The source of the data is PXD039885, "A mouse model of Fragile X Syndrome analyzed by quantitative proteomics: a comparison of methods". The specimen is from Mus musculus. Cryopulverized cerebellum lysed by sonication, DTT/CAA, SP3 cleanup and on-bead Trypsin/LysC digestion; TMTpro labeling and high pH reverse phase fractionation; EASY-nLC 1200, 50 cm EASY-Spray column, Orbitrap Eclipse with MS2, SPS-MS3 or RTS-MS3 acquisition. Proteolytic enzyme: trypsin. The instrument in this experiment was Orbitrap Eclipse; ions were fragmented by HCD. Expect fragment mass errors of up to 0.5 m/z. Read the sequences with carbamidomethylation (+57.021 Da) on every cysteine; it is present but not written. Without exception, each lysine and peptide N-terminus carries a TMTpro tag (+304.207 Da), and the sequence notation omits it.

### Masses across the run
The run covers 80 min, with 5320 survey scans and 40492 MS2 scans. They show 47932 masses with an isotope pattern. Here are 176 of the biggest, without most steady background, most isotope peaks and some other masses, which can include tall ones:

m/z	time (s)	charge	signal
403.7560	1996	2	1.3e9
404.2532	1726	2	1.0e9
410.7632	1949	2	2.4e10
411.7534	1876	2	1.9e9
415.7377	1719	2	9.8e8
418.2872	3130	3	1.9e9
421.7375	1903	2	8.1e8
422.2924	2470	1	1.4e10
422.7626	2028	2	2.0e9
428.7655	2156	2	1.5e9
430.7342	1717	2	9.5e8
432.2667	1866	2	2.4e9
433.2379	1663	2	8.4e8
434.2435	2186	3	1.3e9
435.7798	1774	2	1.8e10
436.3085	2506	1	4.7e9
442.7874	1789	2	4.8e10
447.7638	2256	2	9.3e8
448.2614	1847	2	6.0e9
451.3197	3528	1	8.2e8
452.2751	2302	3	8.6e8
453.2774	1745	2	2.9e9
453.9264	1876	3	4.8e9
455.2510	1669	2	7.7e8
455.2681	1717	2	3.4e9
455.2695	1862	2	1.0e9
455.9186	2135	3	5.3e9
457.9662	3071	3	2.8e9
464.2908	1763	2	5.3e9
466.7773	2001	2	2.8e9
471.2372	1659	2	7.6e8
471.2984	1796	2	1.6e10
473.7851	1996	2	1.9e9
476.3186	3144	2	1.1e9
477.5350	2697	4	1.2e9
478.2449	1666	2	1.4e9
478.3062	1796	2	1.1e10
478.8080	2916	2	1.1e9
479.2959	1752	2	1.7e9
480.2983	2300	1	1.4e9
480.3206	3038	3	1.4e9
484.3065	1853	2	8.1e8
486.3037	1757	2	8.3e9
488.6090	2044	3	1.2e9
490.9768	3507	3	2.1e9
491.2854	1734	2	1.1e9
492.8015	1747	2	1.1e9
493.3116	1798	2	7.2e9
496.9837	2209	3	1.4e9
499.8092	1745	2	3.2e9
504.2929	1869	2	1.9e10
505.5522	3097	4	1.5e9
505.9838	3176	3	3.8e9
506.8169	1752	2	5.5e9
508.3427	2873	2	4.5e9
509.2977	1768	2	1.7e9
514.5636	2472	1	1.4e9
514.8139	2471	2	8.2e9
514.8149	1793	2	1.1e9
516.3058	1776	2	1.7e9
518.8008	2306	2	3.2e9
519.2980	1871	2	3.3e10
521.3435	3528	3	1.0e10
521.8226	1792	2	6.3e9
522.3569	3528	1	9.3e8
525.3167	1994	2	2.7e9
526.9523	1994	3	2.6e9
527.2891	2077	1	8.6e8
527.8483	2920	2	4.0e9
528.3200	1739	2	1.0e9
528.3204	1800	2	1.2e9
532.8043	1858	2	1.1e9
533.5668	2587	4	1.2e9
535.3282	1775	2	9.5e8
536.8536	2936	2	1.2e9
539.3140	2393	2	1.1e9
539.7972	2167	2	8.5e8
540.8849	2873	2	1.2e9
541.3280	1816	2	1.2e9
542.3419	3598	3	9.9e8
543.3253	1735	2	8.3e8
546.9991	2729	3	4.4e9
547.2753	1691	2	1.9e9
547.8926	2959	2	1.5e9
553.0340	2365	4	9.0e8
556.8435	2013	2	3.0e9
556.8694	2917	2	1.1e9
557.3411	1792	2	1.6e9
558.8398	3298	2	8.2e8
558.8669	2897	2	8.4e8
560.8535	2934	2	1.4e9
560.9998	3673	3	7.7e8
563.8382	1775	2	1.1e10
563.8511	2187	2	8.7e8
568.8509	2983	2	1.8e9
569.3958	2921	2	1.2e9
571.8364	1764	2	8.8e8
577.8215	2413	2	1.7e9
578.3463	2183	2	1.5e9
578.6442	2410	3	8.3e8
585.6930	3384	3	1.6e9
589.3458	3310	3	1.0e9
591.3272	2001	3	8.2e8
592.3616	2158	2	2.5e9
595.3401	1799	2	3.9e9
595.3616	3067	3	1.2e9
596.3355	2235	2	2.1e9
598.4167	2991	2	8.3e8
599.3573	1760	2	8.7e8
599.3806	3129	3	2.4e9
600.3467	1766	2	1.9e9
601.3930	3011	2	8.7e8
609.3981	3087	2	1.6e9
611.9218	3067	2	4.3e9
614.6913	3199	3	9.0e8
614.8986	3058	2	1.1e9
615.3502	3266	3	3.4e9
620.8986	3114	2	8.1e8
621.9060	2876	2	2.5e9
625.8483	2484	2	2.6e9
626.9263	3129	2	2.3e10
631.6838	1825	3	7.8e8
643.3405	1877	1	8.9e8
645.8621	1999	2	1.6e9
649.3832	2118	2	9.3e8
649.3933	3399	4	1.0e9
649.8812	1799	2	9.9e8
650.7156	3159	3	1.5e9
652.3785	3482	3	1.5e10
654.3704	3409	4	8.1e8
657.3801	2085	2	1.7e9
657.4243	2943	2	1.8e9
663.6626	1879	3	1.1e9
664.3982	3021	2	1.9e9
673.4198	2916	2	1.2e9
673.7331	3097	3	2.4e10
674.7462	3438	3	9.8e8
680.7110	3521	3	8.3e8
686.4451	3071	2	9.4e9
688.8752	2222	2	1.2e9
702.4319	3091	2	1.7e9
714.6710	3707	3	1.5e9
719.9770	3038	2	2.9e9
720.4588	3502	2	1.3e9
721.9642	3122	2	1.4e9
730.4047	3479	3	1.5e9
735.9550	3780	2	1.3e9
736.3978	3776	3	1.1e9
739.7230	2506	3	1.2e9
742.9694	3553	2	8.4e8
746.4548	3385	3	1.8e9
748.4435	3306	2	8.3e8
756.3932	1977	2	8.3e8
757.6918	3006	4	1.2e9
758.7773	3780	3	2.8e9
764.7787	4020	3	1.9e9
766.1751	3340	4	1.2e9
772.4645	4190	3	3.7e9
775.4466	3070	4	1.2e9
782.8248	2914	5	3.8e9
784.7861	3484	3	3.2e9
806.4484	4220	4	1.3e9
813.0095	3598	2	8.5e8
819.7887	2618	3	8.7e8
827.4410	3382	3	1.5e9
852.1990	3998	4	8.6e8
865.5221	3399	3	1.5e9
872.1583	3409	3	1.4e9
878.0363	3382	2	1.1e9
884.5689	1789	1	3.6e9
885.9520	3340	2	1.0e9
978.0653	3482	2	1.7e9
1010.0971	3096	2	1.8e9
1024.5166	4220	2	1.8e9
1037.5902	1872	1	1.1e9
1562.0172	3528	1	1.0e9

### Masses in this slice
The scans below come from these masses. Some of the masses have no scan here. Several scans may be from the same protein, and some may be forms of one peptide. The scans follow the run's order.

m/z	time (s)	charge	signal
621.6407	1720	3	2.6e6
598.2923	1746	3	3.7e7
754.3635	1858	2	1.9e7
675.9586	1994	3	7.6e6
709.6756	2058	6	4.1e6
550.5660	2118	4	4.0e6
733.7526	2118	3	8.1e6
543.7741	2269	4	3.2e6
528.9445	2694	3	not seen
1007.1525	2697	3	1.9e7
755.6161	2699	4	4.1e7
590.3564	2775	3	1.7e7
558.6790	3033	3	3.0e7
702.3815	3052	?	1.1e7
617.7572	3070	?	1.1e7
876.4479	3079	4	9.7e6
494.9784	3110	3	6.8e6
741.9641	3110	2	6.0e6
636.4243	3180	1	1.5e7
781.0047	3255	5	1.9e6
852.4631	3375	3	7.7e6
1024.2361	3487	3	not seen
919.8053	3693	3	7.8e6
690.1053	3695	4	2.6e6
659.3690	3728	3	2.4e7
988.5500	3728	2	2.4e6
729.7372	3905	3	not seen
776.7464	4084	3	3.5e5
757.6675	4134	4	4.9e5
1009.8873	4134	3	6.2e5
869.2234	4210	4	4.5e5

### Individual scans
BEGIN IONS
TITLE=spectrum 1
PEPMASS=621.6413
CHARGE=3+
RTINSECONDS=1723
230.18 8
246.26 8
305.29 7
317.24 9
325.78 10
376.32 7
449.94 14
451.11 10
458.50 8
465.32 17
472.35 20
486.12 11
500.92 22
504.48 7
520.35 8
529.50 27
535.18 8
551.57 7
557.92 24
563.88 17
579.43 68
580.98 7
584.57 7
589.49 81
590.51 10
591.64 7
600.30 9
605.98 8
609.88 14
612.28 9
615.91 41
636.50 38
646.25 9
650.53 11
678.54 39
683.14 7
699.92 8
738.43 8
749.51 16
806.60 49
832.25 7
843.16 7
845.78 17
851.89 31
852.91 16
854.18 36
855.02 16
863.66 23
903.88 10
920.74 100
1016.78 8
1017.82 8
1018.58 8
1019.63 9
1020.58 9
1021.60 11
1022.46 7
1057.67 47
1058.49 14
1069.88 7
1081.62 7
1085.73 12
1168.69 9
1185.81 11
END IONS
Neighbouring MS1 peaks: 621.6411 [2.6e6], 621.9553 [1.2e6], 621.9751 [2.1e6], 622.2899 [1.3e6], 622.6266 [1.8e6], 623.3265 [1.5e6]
Plausible peptides:
#1 CNVQHGNLGSETSR 0.99
Source protein: G protein-activated inward rectifier potassium channel 1 (Kcnj3, P63250)
Ion assignments: y6 636.50, y7 749.51, y8 863.66, y9 920.74, y10 1057.67, y10++ 529.50, y11 1185.81, y13++ 699.92, b1 465.32, b3 678.54, b4 806.60, b5++ 472.35, b6++ 500.92, b7++ 557.92, y10-H2O++ 520.35, y11-NH3 1168.69, y11-H2O++ 584.57, a2 551.57, a3 650.53, y5 or b2 579.43, parent-H2O+++ 615.91, y10 13C 1058.49

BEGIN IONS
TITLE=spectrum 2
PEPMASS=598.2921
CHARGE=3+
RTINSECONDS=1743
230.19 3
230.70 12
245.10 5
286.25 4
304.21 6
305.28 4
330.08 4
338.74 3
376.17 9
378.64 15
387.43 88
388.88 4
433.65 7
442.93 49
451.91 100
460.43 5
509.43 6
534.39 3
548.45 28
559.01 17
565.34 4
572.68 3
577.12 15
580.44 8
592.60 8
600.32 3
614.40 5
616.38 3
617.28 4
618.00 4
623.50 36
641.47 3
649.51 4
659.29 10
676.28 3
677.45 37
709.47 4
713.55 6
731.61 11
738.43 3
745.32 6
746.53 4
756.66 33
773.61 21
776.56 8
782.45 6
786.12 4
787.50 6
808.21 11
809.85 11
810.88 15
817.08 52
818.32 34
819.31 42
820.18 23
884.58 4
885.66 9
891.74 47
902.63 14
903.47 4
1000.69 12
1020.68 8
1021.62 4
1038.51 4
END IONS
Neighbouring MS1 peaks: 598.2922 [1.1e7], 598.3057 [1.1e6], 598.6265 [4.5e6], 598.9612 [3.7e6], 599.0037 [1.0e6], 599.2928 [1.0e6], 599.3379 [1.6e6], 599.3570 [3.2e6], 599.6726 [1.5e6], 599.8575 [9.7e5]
Plausible peptides:
#1 AGDEVDEPSERER 0.99
Source protein: Zinc finger protein 512 (Znf512, Q69Z99)
Ion assignments: y2 304.21, y3 460.43, y3++ 230.70, y6 773.61, y6++ 387.43, y7 902.63, y7++ 451.91, y8++ 509.43, y9++ 559.01, y10++ 623.50, y12++ 709.47, b1 376.17, b3 548.45, b4 677.45, b5 776.56, b6 891.74, b7 1020.68, b12++ 809.85, y6-H2O++ 378.64, y7-NH3 885.66, y8-NH3 1000.69, parent-H2O+++ 592.60, y7 13C 903.47, b7 13C 1021.62

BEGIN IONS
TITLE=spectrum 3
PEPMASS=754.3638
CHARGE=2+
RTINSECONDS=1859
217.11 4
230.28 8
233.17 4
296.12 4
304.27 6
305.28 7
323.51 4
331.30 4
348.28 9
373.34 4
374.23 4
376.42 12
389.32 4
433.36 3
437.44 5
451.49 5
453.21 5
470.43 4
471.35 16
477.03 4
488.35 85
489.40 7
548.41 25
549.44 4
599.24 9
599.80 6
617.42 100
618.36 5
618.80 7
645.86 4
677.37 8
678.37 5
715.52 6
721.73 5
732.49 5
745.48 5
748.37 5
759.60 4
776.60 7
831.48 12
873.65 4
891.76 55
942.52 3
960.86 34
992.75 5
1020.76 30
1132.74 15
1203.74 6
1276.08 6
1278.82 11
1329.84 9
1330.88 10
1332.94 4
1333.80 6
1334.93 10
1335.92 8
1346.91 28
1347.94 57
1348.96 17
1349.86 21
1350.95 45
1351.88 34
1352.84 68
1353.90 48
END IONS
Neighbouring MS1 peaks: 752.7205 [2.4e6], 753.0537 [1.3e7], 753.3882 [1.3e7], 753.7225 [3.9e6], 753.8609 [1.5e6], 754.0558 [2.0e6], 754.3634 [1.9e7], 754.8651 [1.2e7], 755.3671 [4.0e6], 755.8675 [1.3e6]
Compared with scan 2, this peptide measures about 285.14 Da lighter. The peaks in common include that scan's b1, b3, b4, b5, b6, b7 and y2. Shifted by that mass: scan 2's y6 to 488.35 (y4 here), y7 to 617.42 (y5 here).
Plausible peptides:
#1 AGDEVDEPSER 0.99
Source protein: Zinc finger protein 512 (Znf512, Q69Z99)
Ion assignments: y2 304.27, y4 488.35, y5 617.42, y6 732.49, y7 831.48, y8 960.86, y10 1132.74, b1 376.42, b2 433.36, b3 548.41, b4 677.37, b5 776.60, b6 891.76, b7 1020.76, b10 1333.80, y3-H2O 373.34, y4-H2O 470.43, y4-NH3 471.35, y6-NH3 715.52, y8-H2O 942.52, b6-H2O 873.65, a1 348.28, parent-H2O++ 745.48, y4 13C 489.40, b3 13C 549.44, y5 13C 618.36

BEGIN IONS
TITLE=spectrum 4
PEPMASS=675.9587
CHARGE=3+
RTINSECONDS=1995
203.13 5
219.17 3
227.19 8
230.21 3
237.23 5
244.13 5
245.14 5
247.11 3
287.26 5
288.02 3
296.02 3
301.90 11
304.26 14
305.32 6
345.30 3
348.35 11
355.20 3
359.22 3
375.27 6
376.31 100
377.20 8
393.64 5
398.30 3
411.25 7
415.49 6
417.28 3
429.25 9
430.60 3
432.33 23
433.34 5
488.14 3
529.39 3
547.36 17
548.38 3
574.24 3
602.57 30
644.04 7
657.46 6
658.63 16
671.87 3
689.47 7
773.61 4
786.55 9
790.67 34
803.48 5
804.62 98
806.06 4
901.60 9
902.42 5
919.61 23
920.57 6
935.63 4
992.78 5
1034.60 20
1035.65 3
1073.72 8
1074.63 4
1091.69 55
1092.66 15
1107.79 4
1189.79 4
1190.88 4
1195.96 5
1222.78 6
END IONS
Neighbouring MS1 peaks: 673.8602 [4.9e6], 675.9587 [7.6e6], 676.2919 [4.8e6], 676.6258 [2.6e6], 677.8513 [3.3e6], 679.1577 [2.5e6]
Plausible peptides:
#1 APESDMGDEDQDQER 0.99
Source protein: Band 4.1-like protein 1 (Epb41l1, Q9Z2H5)
Ion assignments: y2 304.26, y3 432.33, y4 547.36, y6 790.67, y7 919.61, y8 1034.60, y9 1091.69, y10 1222.78, b1 376.31, b3 602.57, b3++ 301.90, b4 689.47, b5 804.62, b6 935.63, b7 992.78, b8 1107.79, y4-H2O 529.39, y5-H2O 657.46, y5-NH3 658.63, y7-H2O 901.60, b5-H2O 786.55, a1 348.35, b1 13C 377.20, y3 13C 433.34, y4 13C 548.38, y7-H2O 13C 902.42, y7 13C 920.57, y8 13C 1035.65, y9 13C 1092.66

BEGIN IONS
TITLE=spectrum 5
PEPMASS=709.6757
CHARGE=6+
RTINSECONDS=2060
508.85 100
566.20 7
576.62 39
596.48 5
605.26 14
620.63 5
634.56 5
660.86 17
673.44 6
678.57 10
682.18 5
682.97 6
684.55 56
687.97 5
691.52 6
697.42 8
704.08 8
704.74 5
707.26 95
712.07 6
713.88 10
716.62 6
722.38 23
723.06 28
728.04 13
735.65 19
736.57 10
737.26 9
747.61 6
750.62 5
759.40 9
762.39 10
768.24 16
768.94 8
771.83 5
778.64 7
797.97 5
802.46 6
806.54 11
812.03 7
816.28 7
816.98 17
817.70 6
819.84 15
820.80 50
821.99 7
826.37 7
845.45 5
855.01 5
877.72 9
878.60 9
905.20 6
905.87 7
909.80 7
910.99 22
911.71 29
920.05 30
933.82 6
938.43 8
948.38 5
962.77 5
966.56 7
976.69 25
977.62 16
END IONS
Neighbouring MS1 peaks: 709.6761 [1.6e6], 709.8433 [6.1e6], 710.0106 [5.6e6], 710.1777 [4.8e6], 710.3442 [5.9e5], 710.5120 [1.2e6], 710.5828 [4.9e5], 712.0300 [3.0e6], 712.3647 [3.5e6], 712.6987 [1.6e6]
Plausible peptides:
#1 SLDGAEFSRPASVSENHDAGPEGDKREDDAESGGR 0.90
Source protein: Band 4.1-like protein 1 (Epb41l1, Q9Z2H5)
Ion assignments: y6 576.62, y19+++ 768.24, b16++ 976.69, b18+++ 735.65

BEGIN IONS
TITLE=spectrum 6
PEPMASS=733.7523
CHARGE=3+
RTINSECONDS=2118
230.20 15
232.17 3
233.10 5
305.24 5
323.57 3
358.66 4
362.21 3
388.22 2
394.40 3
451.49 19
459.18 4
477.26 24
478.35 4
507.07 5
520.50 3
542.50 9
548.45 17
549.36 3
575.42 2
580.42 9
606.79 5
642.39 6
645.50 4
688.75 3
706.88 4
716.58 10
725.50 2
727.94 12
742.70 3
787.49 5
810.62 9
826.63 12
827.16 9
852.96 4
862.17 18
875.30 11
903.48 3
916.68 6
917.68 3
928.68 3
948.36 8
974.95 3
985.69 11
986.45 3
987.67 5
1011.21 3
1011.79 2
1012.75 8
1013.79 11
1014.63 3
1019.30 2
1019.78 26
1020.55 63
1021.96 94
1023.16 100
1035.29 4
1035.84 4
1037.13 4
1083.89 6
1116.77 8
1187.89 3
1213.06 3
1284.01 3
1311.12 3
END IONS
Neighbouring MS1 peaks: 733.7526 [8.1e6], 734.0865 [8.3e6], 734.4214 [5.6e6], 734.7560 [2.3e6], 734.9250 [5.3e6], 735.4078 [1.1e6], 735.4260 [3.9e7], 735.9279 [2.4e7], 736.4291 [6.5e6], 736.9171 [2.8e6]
Plausible peptides:
#1 GDAPAAEAEAKEK 0.99
Source protein: Neuromodulin (Gap43, P06837)
Ion assignments: y1 451.49, y2 580.42, y3 1012.75, y3++ 507.07, y4 1083.89, y4++ 542.50, y5 1213.06, y6 1284.01, y8++ 742.70, y10++ 826.63, y11++ 862.17, b2 477.26, b3 548.45, b4 645.50, b5 716.58, b6 787.49, b6++ 394.40, b7 916.68, b8 987.67, b9 1116.77, b10 1187.89, b11++ 810.62, b12++ 875.30, a3 520.50, parent-H2O+++ 727.94, b2 13C 478.35, b3 13C 549.36, b7 13C 917.68

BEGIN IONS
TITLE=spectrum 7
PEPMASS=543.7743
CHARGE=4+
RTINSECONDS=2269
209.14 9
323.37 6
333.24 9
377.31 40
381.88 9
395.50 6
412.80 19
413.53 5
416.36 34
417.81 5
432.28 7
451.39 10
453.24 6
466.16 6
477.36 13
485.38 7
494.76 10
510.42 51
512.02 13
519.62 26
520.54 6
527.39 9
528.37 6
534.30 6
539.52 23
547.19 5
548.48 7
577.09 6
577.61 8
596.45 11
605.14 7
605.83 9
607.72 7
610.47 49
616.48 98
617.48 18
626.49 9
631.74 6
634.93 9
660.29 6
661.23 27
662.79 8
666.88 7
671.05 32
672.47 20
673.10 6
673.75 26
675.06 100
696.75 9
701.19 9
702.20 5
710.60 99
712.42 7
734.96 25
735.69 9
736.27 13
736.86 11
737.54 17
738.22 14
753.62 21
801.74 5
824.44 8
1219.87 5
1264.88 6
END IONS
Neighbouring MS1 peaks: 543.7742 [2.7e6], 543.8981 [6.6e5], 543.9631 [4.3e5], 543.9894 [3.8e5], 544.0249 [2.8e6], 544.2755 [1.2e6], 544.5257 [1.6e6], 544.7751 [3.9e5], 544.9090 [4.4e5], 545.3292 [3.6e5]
Plausible peptides:
#1 WRDAADAEEAHAEGLAR 0.99
Source protein: E3 ubiquitin-protein ligase Praja-1 (Pja1, O55176)
Ion assignments: y4 416.36, y6 616.48, y7 753.62, y7++ 377.31, y8 824.44, y8++ 412.80, y9++ 477.36, y11++ 577.61, y12++ 634.93, b3++ 381.88, b6++ 510.42, b8 1219.87, b8++ 610.47, b9++ 675.06, b10++ 710.60, y5-H2O 527.39, parent-H2O++++ 539.52, y6 13C 617.48

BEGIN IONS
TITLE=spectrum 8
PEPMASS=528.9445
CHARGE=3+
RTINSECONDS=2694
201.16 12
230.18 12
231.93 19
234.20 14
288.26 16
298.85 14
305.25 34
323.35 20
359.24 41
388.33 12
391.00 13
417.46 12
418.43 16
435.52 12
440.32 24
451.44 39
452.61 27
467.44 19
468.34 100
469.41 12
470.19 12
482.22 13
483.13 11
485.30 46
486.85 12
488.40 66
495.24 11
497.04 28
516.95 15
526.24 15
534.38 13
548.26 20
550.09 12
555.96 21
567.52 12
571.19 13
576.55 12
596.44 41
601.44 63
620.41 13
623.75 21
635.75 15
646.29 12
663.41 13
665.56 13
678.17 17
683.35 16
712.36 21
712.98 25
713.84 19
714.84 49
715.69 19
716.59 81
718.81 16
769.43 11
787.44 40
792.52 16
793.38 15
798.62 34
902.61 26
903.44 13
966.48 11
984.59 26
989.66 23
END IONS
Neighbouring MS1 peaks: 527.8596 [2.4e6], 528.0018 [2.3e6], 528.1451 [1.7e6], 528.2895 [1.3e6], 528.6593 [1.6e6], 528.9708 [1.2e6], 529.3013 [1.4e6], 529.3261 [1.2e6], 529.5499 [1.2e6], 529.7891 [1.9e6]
Plausible peptides:
#1 YQSDADLEALR 0.99
Source protein: Apoptosis-stimulating of p53 protein 1 (Ppp1r13b, Q62415)
Ion assignments: y2 288.26, y3 359.24, y4 488.40, y5 601.44, y6 716.59, y7 787.44, y8 902.61, y9 989.66, b1 468.34, b2 596.44, b3 683.35, b4 798.62, b5++ 435.52, b6 984.59, a1 440.32, b1 13C 469.41, y8 13C 903.44

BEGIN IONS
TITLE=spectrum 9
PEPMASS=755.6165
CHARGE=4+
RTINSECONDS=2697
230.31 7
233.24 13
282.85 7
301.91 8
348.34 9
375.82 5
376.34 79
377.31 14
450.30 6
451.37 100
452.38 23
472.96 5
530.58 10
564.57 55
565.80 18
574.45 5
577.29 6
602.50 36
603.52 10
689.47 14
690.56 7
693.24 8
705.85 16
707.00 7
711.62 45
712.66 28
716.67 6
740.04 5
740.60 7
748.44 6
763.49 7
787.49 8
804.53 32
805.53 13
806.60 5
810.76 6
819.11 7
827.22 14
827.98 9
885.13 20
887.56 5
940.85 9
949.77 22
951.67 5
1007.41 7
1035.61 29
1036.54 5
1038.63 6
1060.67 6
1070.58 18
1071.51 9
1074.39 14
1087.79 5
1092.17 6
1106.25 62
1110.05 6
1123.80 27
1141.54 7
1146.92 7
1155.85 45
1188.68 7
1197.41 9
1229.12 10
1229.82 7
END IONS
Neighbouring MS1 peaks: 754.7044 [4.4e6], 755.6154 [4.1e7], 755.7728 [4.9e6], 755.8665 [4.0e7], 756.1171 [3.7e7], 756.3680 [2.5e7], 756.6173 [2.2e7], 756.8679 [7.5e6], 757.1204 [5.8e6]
Against scan 4, the neutral mass is about 993.58 Da heavier. The peaks in common include that scan's b1, b3, b4 and b5.
Plausible peptides:
#1 APESDM(+15.99)GDEDQDQERDAVFLK 0.99
Source protein: Band 4.1-like protein 1 (Epb41l1, Q9Z2H5)
Ion assignments: y1 451.37, y2 564.57, y2++ 282.85, y3 711.62, y4 810.76, y9++ 705.85, y11++ 827.22, b1 376.34, b3 602.50, b4 689.47, b5 804.53, b6 951.67, b11++ 748.44, a1 348.34, a3 574.45, b1 13C 377.31, y1 13C 452.38, b3 13C 603.52, b4 13C 690.56, b5 13C 805.53

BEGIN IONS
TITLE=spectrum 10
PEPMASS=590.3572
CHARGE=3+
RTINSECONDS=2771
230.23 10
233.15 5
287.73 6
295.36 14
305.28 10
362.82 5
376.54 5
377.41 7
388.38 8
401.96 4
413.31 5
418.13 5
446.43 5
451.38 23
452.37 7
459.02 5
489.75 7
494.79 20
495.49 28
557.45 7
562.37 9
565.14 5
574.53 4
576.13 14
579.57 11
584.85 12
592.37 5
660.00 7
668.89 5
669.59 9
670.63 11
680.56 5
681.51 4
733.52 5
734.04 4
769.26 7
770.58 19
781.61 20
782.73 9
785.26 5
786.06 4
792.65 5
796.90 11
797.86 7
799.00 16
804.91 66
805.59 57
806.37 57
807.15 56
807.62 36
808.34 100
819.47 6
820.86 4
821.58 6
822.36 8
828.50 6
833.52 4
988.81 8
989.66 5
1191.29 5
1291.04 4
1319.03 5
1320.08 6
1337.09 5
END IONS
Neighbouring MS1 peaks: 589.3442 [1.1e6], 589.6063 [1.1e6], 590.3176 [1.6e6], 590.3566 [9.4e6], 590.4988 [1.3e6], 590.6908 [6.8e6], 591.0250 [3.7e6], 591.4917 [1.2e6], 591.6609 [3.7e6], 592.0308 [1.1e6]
Plausible peptides:
#1 LRIWDTTQK 0.90
Source protein: WD repeat-containing protein 1 (Wdr1, O88342)
Ion assignments: y1 451.38, y2 579.57, y3 680.56, y4 781.61, b2 574.53, b5 988.81, b5++ 494.79, b8 1319.03, b8++ 660.00, y2-NH3 562.37, b2-NH3 557.45, b3-H2O 669.59, b3-NH3 670.63, y1 13C 452.37, y4 13C 782.73, b5 13C 989.66

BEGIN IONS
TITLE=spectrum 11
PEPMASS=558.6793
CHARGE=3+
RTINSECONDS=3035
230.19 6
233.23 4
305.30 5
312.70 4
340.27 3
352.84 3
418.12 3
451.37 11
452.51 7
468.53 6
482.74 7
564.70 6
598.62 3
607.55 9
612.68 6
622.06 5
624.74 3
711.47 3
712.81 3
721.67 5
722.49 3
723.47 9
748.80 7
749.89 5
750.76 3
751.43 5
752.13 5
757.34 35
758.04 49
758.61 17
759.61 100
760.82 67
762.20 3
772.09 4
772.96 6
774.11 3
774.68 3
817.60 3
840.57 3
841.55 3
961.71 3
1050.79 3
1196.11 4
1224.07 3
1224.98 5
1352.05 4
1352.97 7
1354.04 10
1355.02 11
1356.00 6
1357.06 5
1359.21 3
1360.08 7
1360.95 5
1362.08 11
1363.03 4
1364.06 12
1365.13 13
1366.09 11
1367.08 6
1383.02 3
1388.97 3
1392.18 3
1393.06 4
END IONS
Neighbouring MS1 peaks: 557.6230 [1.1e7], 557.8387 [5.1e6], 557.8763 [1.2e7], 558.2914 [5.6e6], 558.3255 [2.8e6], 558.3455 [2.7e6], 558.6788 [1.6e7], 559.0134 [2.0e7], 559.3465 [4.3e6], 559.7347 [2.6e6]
Plausible peptides:
#1 YRPLEFLK 0.90
Source protein: FLYWCH-type zinc finger-containing protein 1 (Flywch1, Q8CI03)
Ion assignments: y1 451.37, y2 564.70, y4 840.57, y6 1050.79, b2 624.74, b3 721.67, b4++ 418.12, b5++ 482.74, b7 1224.07, b7++ 612.68, b2-NH3 607.55, b3 13C 722.49

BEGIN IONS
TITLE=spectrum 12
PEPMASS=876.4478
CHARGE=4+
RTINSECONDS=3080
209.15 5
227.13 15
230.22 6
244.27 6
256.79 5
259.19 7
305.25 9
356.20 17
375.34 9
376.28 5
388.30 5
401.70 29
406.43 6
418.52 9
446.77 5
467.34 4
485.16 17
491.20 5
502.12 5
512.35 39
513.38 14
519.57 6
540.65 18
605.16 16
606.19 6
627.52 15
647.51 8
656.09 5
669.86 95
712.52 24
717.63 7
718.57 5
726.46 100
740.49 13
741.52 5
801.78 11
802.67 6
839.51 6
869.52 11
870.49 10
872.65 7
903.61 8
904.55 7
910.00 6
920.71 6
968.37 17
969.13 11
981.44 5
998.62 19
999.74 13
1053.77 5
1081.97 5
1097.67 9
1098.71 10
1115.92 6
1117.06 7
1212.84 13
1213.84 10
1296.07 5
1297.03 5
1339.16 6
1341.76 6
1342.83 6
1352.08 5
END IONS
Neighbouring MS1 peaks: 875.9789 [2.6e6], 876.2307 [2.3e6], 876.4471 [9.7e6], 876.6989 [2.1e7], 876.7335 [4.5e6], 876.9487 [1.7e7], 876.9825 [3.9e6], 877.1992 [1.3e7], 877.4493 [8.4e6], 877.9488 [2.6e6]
Plausible peptides:
#1 LTQKEEIPEEELNEDVEEIDHAER 0.99
Source protein: Plasma membrane calcium-transporting ATPase 2 (Atp2b2, Q9R0K7)
Ion assignments: y3 375.34, y4 512.35, y4++ 256.79, y5 627.52, y6 740.49, y7 869.52, y8 998.62, y9 1097.67, y11 1341.76, y20++ 1212.84, b1 418.52, b2 519.57, b3 647.51, b4++ 540.65, b5++ 605.16, b6++ 669.86, b10++ 903.61, b11++ 968.37, b13++ 1081.97, y4 13C 513.38, y6 13C 741.52, y8 13C 999.74, y11 13C 1342.83

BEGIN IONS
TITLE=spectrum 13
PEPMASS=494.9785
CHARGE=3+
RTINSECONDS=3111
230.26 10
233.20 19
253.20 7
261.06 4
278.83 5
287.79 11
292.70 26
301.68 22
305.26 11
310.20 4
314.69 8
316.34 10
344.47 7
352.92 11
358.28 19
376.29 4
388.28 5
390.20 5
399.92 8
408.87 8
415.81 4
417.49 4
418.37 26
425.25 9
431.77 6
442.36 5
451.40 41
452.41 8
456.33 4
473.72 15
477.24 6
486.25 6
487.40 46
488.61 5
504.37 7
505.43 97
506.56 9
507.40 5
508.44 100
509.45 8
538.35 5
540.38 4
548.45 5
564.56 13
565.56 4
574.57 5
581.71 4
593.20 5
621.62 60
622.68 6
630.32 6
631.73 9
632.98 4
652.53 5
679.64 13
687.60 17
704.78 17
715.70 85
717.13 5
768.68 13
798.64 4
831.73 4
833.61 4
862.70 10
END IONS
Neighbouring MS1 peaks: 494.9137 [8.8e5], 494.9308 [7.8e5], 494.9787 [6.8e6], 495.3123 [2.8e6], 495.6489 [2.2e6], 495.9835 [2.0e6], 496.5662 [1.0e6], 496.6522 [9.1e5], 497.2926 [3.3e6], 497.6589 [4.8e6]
Plausible peptides:
#1 LSPIM(+15.99)LGK 0.99
Source protein: Desumoylating isopeptidase 1 (Desi1, Q9CQT7)
Ion assignments: y1 451.40, y2 508.44, y3 621.62, y4 768.68, b1 418.37, b2 505.43, b4 715.70, b4++ 358.28, b5 862.70, b2-H2O 487.40, a3 574.57, y1 13C 452.41, b2 13C 506.56, y2 13C 509.45, y3 13C 622.68

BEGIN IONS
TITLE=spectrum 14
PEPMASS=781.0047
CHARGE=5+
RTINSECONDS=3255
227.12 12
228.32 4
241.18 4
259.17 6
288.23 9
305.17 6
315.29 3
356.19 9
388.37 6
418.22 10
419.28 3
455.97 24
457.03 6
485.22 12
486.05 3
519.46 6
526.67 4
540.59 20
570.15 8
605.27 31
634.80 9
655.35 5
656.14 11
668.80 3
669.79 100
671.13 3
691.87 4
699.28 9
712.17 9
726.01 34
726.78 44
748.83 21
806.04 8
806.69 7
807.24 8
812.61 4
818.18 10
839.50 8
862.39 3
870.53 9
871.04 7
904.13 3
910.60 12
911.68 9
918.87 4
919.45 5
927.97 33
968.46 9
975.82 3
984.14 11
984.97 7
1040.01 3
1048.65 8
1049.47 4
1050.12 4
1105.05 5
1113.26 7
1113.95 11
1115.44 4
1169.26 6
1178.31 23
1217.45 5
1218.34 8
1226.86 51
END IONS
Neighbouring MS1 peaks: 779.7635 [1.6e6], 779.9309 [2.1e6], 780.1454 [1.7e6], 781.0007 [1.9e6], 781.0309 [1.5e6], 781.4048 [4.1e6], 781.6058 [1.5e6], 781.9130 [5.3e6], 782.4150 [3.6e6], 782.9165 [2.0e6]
Relative to scan 12, the neutral mass is about 398.23 Da heavier. Shared peaks include scan 12's b1, b2, b4++, b5++, b6++ and b11++. Shifted by that mass, divided by the ion's charge: scan 12's y4 to 910.60 (y7 here), y4++ to 455.97 (y7++ here).
Plausible peptides:
#1 LTQKEEIPEEELNEDVEEIDHAERELR 0.99
Source protein: Plasma membrane calcium-transporting ATPase 2 (Atp2b2, Q9R0K7)
Ion assignments: y2 288.23, y7 910.60, y7++ 455.97, y10++ 634.80, y13++ 806.04, y14++ 870.53, y16++ 984.14, y17++ 1048.65, y18++ 1113.26, y20+++ 818.18, b1 418.22, b2 519.46, b4++ 540.59, b5++ 605.27, b6++ 669.79, b7++ 726.01, b11++ 968.46, y11++ or y17+++ 699.28, b1 13C 419.28, y7 13C 911.68

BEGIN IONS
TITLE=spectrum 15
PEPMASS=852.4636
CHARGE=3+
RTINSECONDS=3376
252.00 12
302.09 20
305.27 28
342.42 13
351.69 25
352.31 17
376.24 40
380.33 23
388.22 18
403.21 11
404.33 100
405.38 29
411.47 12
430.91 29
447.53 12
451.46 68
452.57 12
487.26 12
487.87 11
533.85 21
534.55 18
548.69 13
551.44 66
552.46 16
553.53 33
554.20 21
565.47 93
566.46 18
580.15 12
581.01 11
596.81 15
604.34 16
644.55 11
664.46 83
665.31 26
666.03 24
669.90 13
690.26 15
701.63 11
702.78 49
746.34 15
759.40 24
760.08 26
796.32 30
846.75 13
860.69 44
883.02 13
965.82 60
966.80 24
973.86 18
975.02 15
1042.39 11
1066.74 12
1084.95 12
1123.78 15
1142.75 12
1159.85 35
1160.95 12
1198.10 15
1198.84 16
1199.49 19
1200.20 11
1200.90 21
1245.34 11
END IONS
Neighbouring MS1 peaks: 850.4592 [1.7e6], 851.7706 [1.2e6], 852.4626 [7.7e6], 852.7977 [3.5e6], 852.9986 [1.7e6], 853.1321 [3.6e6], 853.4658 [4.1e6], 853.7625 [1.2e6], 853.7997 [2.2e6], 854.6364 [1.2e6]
Plausible peptides:
#1 VFLWDTGSSVGEITGHNK 0.99
Source protein: WD repeat-containing protein 1 (Wdr1, O88342)
Ion assignments: y1 451.46, y2 565.47, y3 702.78, y4 759.40, y4++ 380.33, y5 860.69, y5++ 430.91, y6 973.86, y8 1159.85, y13++ 796.32, b1 404.33, b2 551.44, b3 664.46, b5 965.82, b6 1066.74, b7 1123.78, y8-NH3 1142.75, a1 376.24, parent-H2O+++ 846.75, b1 13C 405.38, y1 13C 452.57, b2 13C 552.46, y2 13C 566.46, b3 13C 665.31, b5 13C 966.80, y8 13C 1160.95

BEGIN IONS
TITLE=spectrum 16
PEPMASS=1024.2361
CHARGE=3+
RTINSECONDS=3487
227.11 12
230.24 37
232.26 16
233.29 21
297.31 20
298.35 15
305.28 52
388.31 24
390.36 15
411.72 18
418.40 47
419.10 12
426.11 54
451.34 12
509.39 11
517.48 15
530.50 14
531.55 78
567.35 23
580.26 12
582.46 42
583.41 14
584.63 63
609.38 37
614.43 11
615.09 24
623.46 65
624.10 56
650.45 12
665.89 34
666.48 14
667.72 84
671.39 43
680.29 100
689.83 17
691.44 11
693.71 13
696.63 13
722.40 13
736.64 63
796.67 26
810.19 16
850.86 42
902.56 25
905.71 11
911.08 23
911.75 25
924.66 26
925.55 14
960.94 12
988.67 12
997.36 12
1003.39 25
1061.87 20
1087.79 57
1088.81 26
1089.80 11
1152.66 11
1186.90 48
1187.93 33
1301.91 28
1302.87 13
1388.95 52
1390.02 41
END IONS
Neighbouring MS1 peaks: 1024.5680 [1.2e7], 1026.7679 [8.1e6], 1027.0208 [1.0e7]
Plausible peptides:
#1 LKPNPSLLFSDVYQEM(+15.99)PAQLR 0.99
Source protein: 2-oxoisovalerate dehydrogenase subunit alpha, mitochondrial (Bckdha, P50136)
Ion assignments: y5 584.63, y8 988.67, b1 418.40, b2 850.86, b2++ 426.11, b4 1061.87, b4++ 531.55, b5++ 580.26, b6++ 623.46, b7++ 680.29, b8++ 736.64, b9++ 810.19, b11++ 911.08, b12++ 960.94, a1 390.36

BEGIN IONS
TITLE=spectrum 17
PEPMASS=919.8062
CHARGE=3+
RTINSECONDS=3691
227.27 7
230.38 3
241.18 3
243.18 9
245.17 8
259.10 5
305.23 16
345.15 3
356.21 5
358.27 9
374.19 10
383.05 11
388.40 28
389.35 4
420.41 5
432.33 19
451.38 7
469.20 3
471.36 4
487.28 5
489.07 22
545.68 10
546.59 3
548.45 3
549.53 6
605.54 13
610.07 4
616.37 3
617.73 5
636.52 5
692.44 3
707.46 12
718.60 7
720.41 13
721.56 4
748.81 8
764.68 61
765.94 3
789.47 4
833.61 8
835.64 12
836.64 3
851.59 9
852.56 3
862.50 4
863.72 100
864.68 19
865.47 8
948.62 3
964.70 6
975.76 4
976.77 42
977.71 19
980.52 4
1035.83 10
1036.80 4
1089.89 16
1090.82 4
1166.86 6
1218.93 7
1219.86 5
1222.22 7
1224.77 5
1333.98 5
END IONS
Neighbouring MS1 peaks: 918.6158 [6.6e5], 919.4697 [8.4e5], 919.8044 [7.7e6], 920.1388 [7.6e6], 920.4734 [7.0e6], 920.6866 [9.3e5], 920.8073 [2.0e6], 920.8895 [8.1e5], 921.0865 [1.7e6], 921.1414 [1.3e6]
Plausible peptides:
#1 DESAGVILEDEEMDGDKLAI 0.99
Source protein: Protein phosphatase 1 regulatory subunit 17 (Ppp1r17, Q9Z2E4)
Ion assignments: y4 748.81, y7 1035.83, y8 1166.86, b1 420.41, b2 549.53, b3 636.52, b4 707.46, b5 764.68, b5++ 383.05, b7 976.77, b7++ 489.07, b8 1089.89, b8++ 545.68, b9 1218.93, b10 1333.98, y5++ or b6++ 432.33, y5 or b6 863.72, b7 13C 977.71, y7 13C 1036.80, b8 13C 1090.82, b9 13C 1219.86

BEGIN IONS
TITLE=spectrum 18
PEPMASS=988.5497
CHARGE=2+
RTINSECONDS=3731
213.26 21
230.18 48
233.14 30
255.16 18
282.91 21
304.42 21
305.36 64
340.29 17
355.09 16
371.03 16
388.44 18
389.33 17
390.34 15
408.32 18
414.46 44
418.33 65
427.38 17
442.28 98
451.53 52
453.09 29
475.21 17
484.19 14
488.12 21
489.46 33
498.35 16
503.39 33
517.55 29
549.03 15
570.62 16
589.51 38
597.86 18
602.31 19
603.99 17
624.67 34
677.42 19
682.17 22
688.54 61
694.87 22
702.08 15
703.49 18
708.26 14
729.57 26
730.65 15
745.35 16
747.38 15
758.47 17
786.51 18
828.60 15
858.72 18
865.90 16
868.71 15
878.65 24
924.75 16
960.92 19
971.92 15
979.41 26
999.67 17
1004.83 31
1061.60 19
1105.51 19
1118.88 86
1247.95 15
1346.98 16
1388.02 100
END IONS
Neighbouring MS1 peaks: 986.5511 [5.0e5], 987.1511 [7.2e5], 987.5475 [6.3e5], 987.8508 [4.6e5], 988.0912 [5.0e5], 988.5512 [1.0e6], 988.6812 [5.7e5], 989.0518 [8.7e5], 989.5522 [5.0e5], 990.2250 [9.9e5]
Plausible peptides:
#1 HFGPDFLEQIVLTR 0.99
Source protein: 5'(3')-deoxyribonucleotidase, mitochondrial (Nt5m, Q8VCE6)
Ion assignments: y6 729.57, y8 971.92, y9 1118.88, y12 1388.02, y12++ 694.87, b1 442.28, b2 589.51, b8 1247.95, b8++ 624.67, b9++ 688.54, a1 414.46, y7 or b5 858.72, y6 13C 730.65

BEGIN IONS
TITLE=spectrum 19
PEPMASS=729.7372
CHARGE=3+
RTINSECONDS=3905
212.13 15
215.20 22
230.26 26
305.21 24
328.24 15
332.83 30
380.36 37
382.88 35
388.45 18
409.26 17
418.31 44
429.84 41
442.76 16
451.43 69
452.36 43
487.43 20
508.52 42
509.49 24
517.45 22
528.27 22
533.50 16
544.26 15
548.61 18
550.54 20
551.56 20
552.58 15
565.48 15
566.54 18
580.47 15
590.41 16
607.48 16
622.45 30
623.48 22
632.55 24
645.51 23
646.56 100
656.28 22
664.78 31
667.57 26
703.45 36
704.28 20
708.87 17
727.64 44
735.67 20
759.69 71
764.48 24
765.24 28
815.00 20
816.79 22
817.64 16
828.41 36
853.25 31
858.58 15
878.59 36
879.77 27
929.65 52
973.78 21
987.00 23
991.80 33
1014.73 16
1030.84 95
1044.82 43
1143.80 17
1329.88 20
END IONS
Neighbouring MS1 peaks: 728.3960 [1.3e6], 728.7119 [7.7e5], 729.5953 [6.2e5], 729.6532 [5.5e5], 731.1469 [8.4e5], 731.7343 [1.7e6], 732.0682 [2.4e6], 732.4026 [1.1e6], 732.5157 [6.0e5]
Plausible peptides:
#1 IVEIVDAITTTAQSHQ(+0.98)R 0.85
#2 IVEIVDAITTTAQ(+0.98)SHQR 0.10
These differ only in where the modification sits.
Source protein: ATP-dependent 6-phosphofructokinase, muscle type (Pfkm, P47857)
Ion assignments for the leading candidate: y4 528.27, y6 727.64, y7 828.41, y8 929.65, y9 1030.84, y10 1143.80, y12 1329.88, b1 418.31, b2 517.45, b3 646.56, b4 759.69, b5 858.58, b6 973.78, b7 1044.82

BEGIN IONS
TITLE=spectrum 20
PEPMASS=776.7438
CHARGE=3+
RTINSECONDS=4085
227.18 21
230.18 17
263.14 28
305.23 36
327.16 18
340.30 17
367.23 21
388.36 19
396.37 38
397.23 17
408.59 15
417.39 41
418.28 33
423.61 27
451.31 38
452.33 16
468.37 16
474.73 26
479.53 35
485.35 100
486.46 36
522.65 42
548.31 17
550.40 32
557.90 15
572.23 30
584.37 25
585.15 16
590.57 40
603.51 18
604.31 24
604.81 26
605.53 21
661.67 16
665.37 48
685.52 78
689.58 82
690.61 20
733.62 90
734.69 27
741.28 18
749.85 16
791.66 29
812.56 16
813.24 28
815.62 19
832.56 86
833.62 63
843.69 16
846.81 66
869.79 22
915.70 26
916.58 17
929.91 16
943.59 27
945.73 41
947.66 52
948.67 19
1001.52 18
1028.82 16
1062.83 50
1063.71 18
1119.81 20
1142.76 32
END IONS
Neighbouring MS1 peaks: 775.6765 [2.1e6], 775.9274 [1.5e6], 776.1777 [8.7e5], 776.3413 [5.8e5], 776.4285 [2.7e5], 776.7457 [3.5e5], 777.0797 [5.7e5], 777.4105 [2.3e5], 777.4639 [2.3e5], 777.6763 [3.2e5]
Plausible peptides:
#1 LWELTDM(+15.99)SSIFTVPNVR 0.99
Source protein: Cyclin-dependent kinase 14 (Cdk14, O35495)
Ion assignments: y3 388.36, y4 485.35, y5 584.37, y6 685.52, y7 832.56, y8 945.73, y10 1119.81, b2 604.31, b3 733.62, b4 846.81, b5 947.66, b6 1062.83, y4-NH3 468.37, y7-NH3 815.62, y4 13C 486.46, b3 13C 734.69, b5 13C 948.67, b6 13C 1063.71

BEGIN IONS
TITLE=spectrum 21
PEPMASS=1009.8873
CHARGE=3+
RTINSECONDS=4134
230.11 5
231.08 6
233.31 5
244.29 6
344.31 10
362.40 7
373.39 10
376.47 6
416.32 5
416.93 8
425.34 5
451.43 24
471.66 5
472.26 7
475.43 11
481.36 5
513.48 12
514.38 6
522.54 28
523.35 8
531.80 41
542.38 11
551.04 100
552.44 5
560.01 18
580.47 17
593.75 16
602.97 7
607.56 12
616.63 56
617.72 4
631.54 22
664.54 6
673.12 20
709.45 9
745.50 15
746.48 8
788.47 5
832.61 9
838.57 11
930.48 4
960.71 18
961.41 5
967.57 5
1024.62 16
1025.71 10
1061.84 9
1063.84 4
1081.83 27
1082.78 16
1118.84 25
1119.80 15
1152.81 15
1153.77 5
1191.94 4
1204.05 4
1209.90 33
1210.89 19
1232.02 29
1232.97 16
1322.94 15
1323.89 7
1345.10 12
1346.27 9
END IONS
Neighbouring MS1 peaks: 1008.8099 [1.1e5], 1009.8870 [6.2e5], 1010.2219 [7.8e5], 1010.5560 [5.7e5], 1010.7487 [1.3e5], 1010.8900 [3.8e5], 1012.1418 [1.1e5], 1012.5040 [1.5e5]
Plausible peptides:
#1 AVGVNSQTGIIFTLLGAGGEEEEK 0.99
Source protein: Plasma membrane calcium-transporting ATPase 2 (Atp2b2, Q9R0K7) (or a close relative)
Ion assignments: y1 451.43, y2 580.47, y3 709.45, y4 838.57, y5 967.57, y6 1024.62, y7 1081.83, y8 1152.81, y9 1209.90, y10 1322.94, b1 376.47, b2 475.43, b4 631.54, b5 745.50, b6 832.61, b6++ 416.93, b7 960.71, b8 1061.84, b9 1118.84, b9++ 560.01, b10 1232.02, b10++ 616.63, b11 1345.10, b11++ 673.12, y7-H2O 1063.84, b5 13C 746.48, y6 13C 1025.71, y7 13C 1082.78, b9 13C 1119.80, y8 13C 1153.77, y9 13C 1210.89, b10 13C 1232.97, y10 13C 1323.89, b11 13C 1346.27

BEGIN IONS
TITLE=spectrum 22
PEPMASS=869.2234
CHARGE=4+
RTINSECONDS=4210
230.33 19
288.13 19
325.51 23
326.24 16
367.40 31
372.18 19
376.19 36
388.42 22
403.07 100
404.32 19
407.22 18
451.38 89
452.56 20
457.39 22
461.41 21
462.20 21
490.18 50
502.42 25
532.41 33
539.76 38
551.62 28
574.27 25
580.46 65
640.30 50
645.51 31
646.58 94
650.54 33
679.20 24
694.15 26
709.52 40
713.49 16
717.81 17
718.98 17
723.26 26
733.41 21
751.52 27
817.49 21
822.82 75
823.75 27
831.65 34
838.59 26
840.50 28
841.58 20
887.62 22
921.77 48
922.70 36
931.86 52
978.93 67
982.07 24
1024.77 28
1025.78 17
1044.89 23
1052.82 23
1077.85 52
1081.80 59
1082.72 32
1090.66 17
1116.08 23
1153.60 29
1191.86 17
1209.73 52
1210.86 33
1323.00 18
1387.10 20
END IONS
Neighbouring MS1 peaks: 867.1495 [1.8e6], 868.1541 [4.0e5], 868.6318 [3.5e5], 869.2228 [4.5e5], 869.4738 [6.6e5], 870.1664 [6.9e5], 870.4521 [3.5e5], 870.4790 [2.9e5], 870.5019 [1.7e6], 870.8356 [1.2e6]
Compared with scan 21, the neutral mass is about 446.22 Da heavier. Shared peaks include scan 21's y1, y2, y3, y4, y6, y7, y9 and y10. Shifted by that mass: that scan's b1 to 822.82 (b5 here), b2 to 921.77 (b6 here), b4 to 1077.85 (b8 here), b5 to 1191.86 (b9 here).
Plausible peptides:
#1 M(+15.99)VVTAVGVNSQTGIIFTLLGAGGEEEEK 0.99
Source protein: Plasma membrane calcium-transporting ATPase 2 (Atp2b2, Q9R0K7) (or a close relative)
Ion assignments: y1 451.38, y2 580.46, y3 709.52, y4 838.59, y6 1024.77, y7 1081.80, y9 1209.73, y10 1323.00, b2 551.62, b3 650.54, b4 751.52, b5 822.82, b6 921.77, b7 978.93, b8 1077.85, b9 1191.86, b5 13C 823.75, b6 13C 922.70, y6 13C 1025.78, y7 13C 1082.72, y9 13C 1210.86

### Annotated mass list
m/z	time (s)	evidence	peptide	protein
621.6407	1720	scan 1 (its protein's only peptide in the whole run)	CNVQHGNLGSETSR	Kcnj3 (rests on one peptide)
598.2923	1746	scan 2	AGDEVDEPSERER	Znf512
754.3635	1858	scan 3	AGDEVDEPSER	Znf512
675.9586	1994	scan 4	APESDMGDEDQDQER	Epb41l1
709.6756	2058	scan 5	SLDGAEFSRPASVSENHDAGPEGDKREDDAESGGR	Epb41l1
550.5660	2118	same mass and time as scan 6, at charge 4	GDAPAAEAEAKEK	Gap43
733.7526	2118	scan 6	GDAPAAEAEAKEK	Gap43
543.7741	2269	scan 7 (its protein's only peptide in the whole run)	WRDAADAEEAHAEGLAR	Pja1 (rests on one peptide)
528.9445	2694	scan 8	YQSDADLEALR	Ppp1r13b
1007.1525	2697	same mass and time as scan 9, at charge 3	APESDM(+15.99)GDEDQDQERDAVFLK	Epb41l1
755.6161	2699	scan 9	APESDM(+15.99)GDEDQDQERDAVFLK	Epb41l1
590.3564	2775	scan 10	LRIWDTTQK	Wdr1
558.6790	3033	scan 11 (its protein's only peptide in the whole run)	YRPLEFLK	Flywch1 (rests on one peptide)
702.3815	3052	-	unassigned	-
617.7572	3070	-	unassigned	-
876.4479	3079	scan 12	LTQKEEIPEEELNEDVEEIDHAER	Atp2b2
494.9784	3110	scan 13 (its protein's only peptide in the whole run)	LSPIM(+15.99)LGK	Desi1 (rests on one peptide)
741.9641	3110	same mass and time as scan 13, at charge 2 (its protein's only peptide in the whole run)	LSPIM(+15.99)LGK	Desi1 (rests on one peptide)
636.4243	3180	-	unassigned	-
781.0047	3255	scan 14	LTQKEEIPEEELNEDVEEIDHAERELR	Atp2b2
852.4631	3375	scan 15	VFLWDTGSSVGEITGHNK	Wdr1
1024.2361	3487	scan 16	LKPNPSLLFSDVYQEM(+15.99)PAQLR	Bckdha
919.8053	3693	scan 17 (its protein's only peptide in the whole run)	DESAGVILEDEEMDGDKLAI	Ppp1r17 (rests on one peptide)
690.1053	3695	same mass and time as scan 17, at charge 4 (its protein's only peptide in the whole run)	DESAGVILEDEEMDGDKLAI	Ppp1r17 (rests on one peptide)
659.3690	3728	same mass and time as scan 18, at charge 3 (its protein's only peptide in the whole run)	HFGPDFLEQIVLTR	Nt5m (rests on one peptide)
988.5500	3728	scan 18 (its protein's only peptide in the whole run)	HFGPDFLEQIVLTR	Nt5m (rests on one peptide)
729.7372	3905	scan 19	IVEIVDAITTTAQSHQ(+0.98)R (site uncertain)	Pfkm
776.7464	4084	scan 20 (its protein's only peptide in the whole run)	LWELTDM(+15.99)SSIFTVPNVR	Cdk14 (rests on one peptide)
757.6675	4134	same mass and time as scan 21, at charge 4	AVGVNSQTGIIFTLLGAGGEEEEK	Atp2b2 (or a close relative)
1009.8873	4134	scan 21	AVGVNSQTGIIFTLLGAGGEEEEK	Atp2b2 (or a close relative)
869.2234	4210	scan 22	M(+15.99)VVTAVGVNSQTGIIFTLLGAGGEEEEK	Atp2b2 (or a close relative)

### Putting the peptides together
- Scans 2 and 3: 2 peptides of Zinc finger protein 512 (Znf512, Q69Z99). These scans cover residues 231-243 of its 562 residues.
- Scans 4, 5 and 9: 3 peptides of Band 4.1-like protein 1 (Epb41l1, Q9Z2H5). These scans cover residues 430-464 and 575-595 of its 879 residues.
- Scans 10 and 15: 2 peptides of WD repeat-containing protein 1 (Wdr1, O88342). These scans cover residues 82-90 and 130-147 of its 606 residues.
- Scans 12, 14, 21 and 22: 4 peptides of Plasma membrane calcium-transporting ATPase 2 (Atp2b2, Q9R0K7). These scans cover residues 271-298 and 1053-1079 of its 1198 residues. 2 of the peptides could also come from a close relative.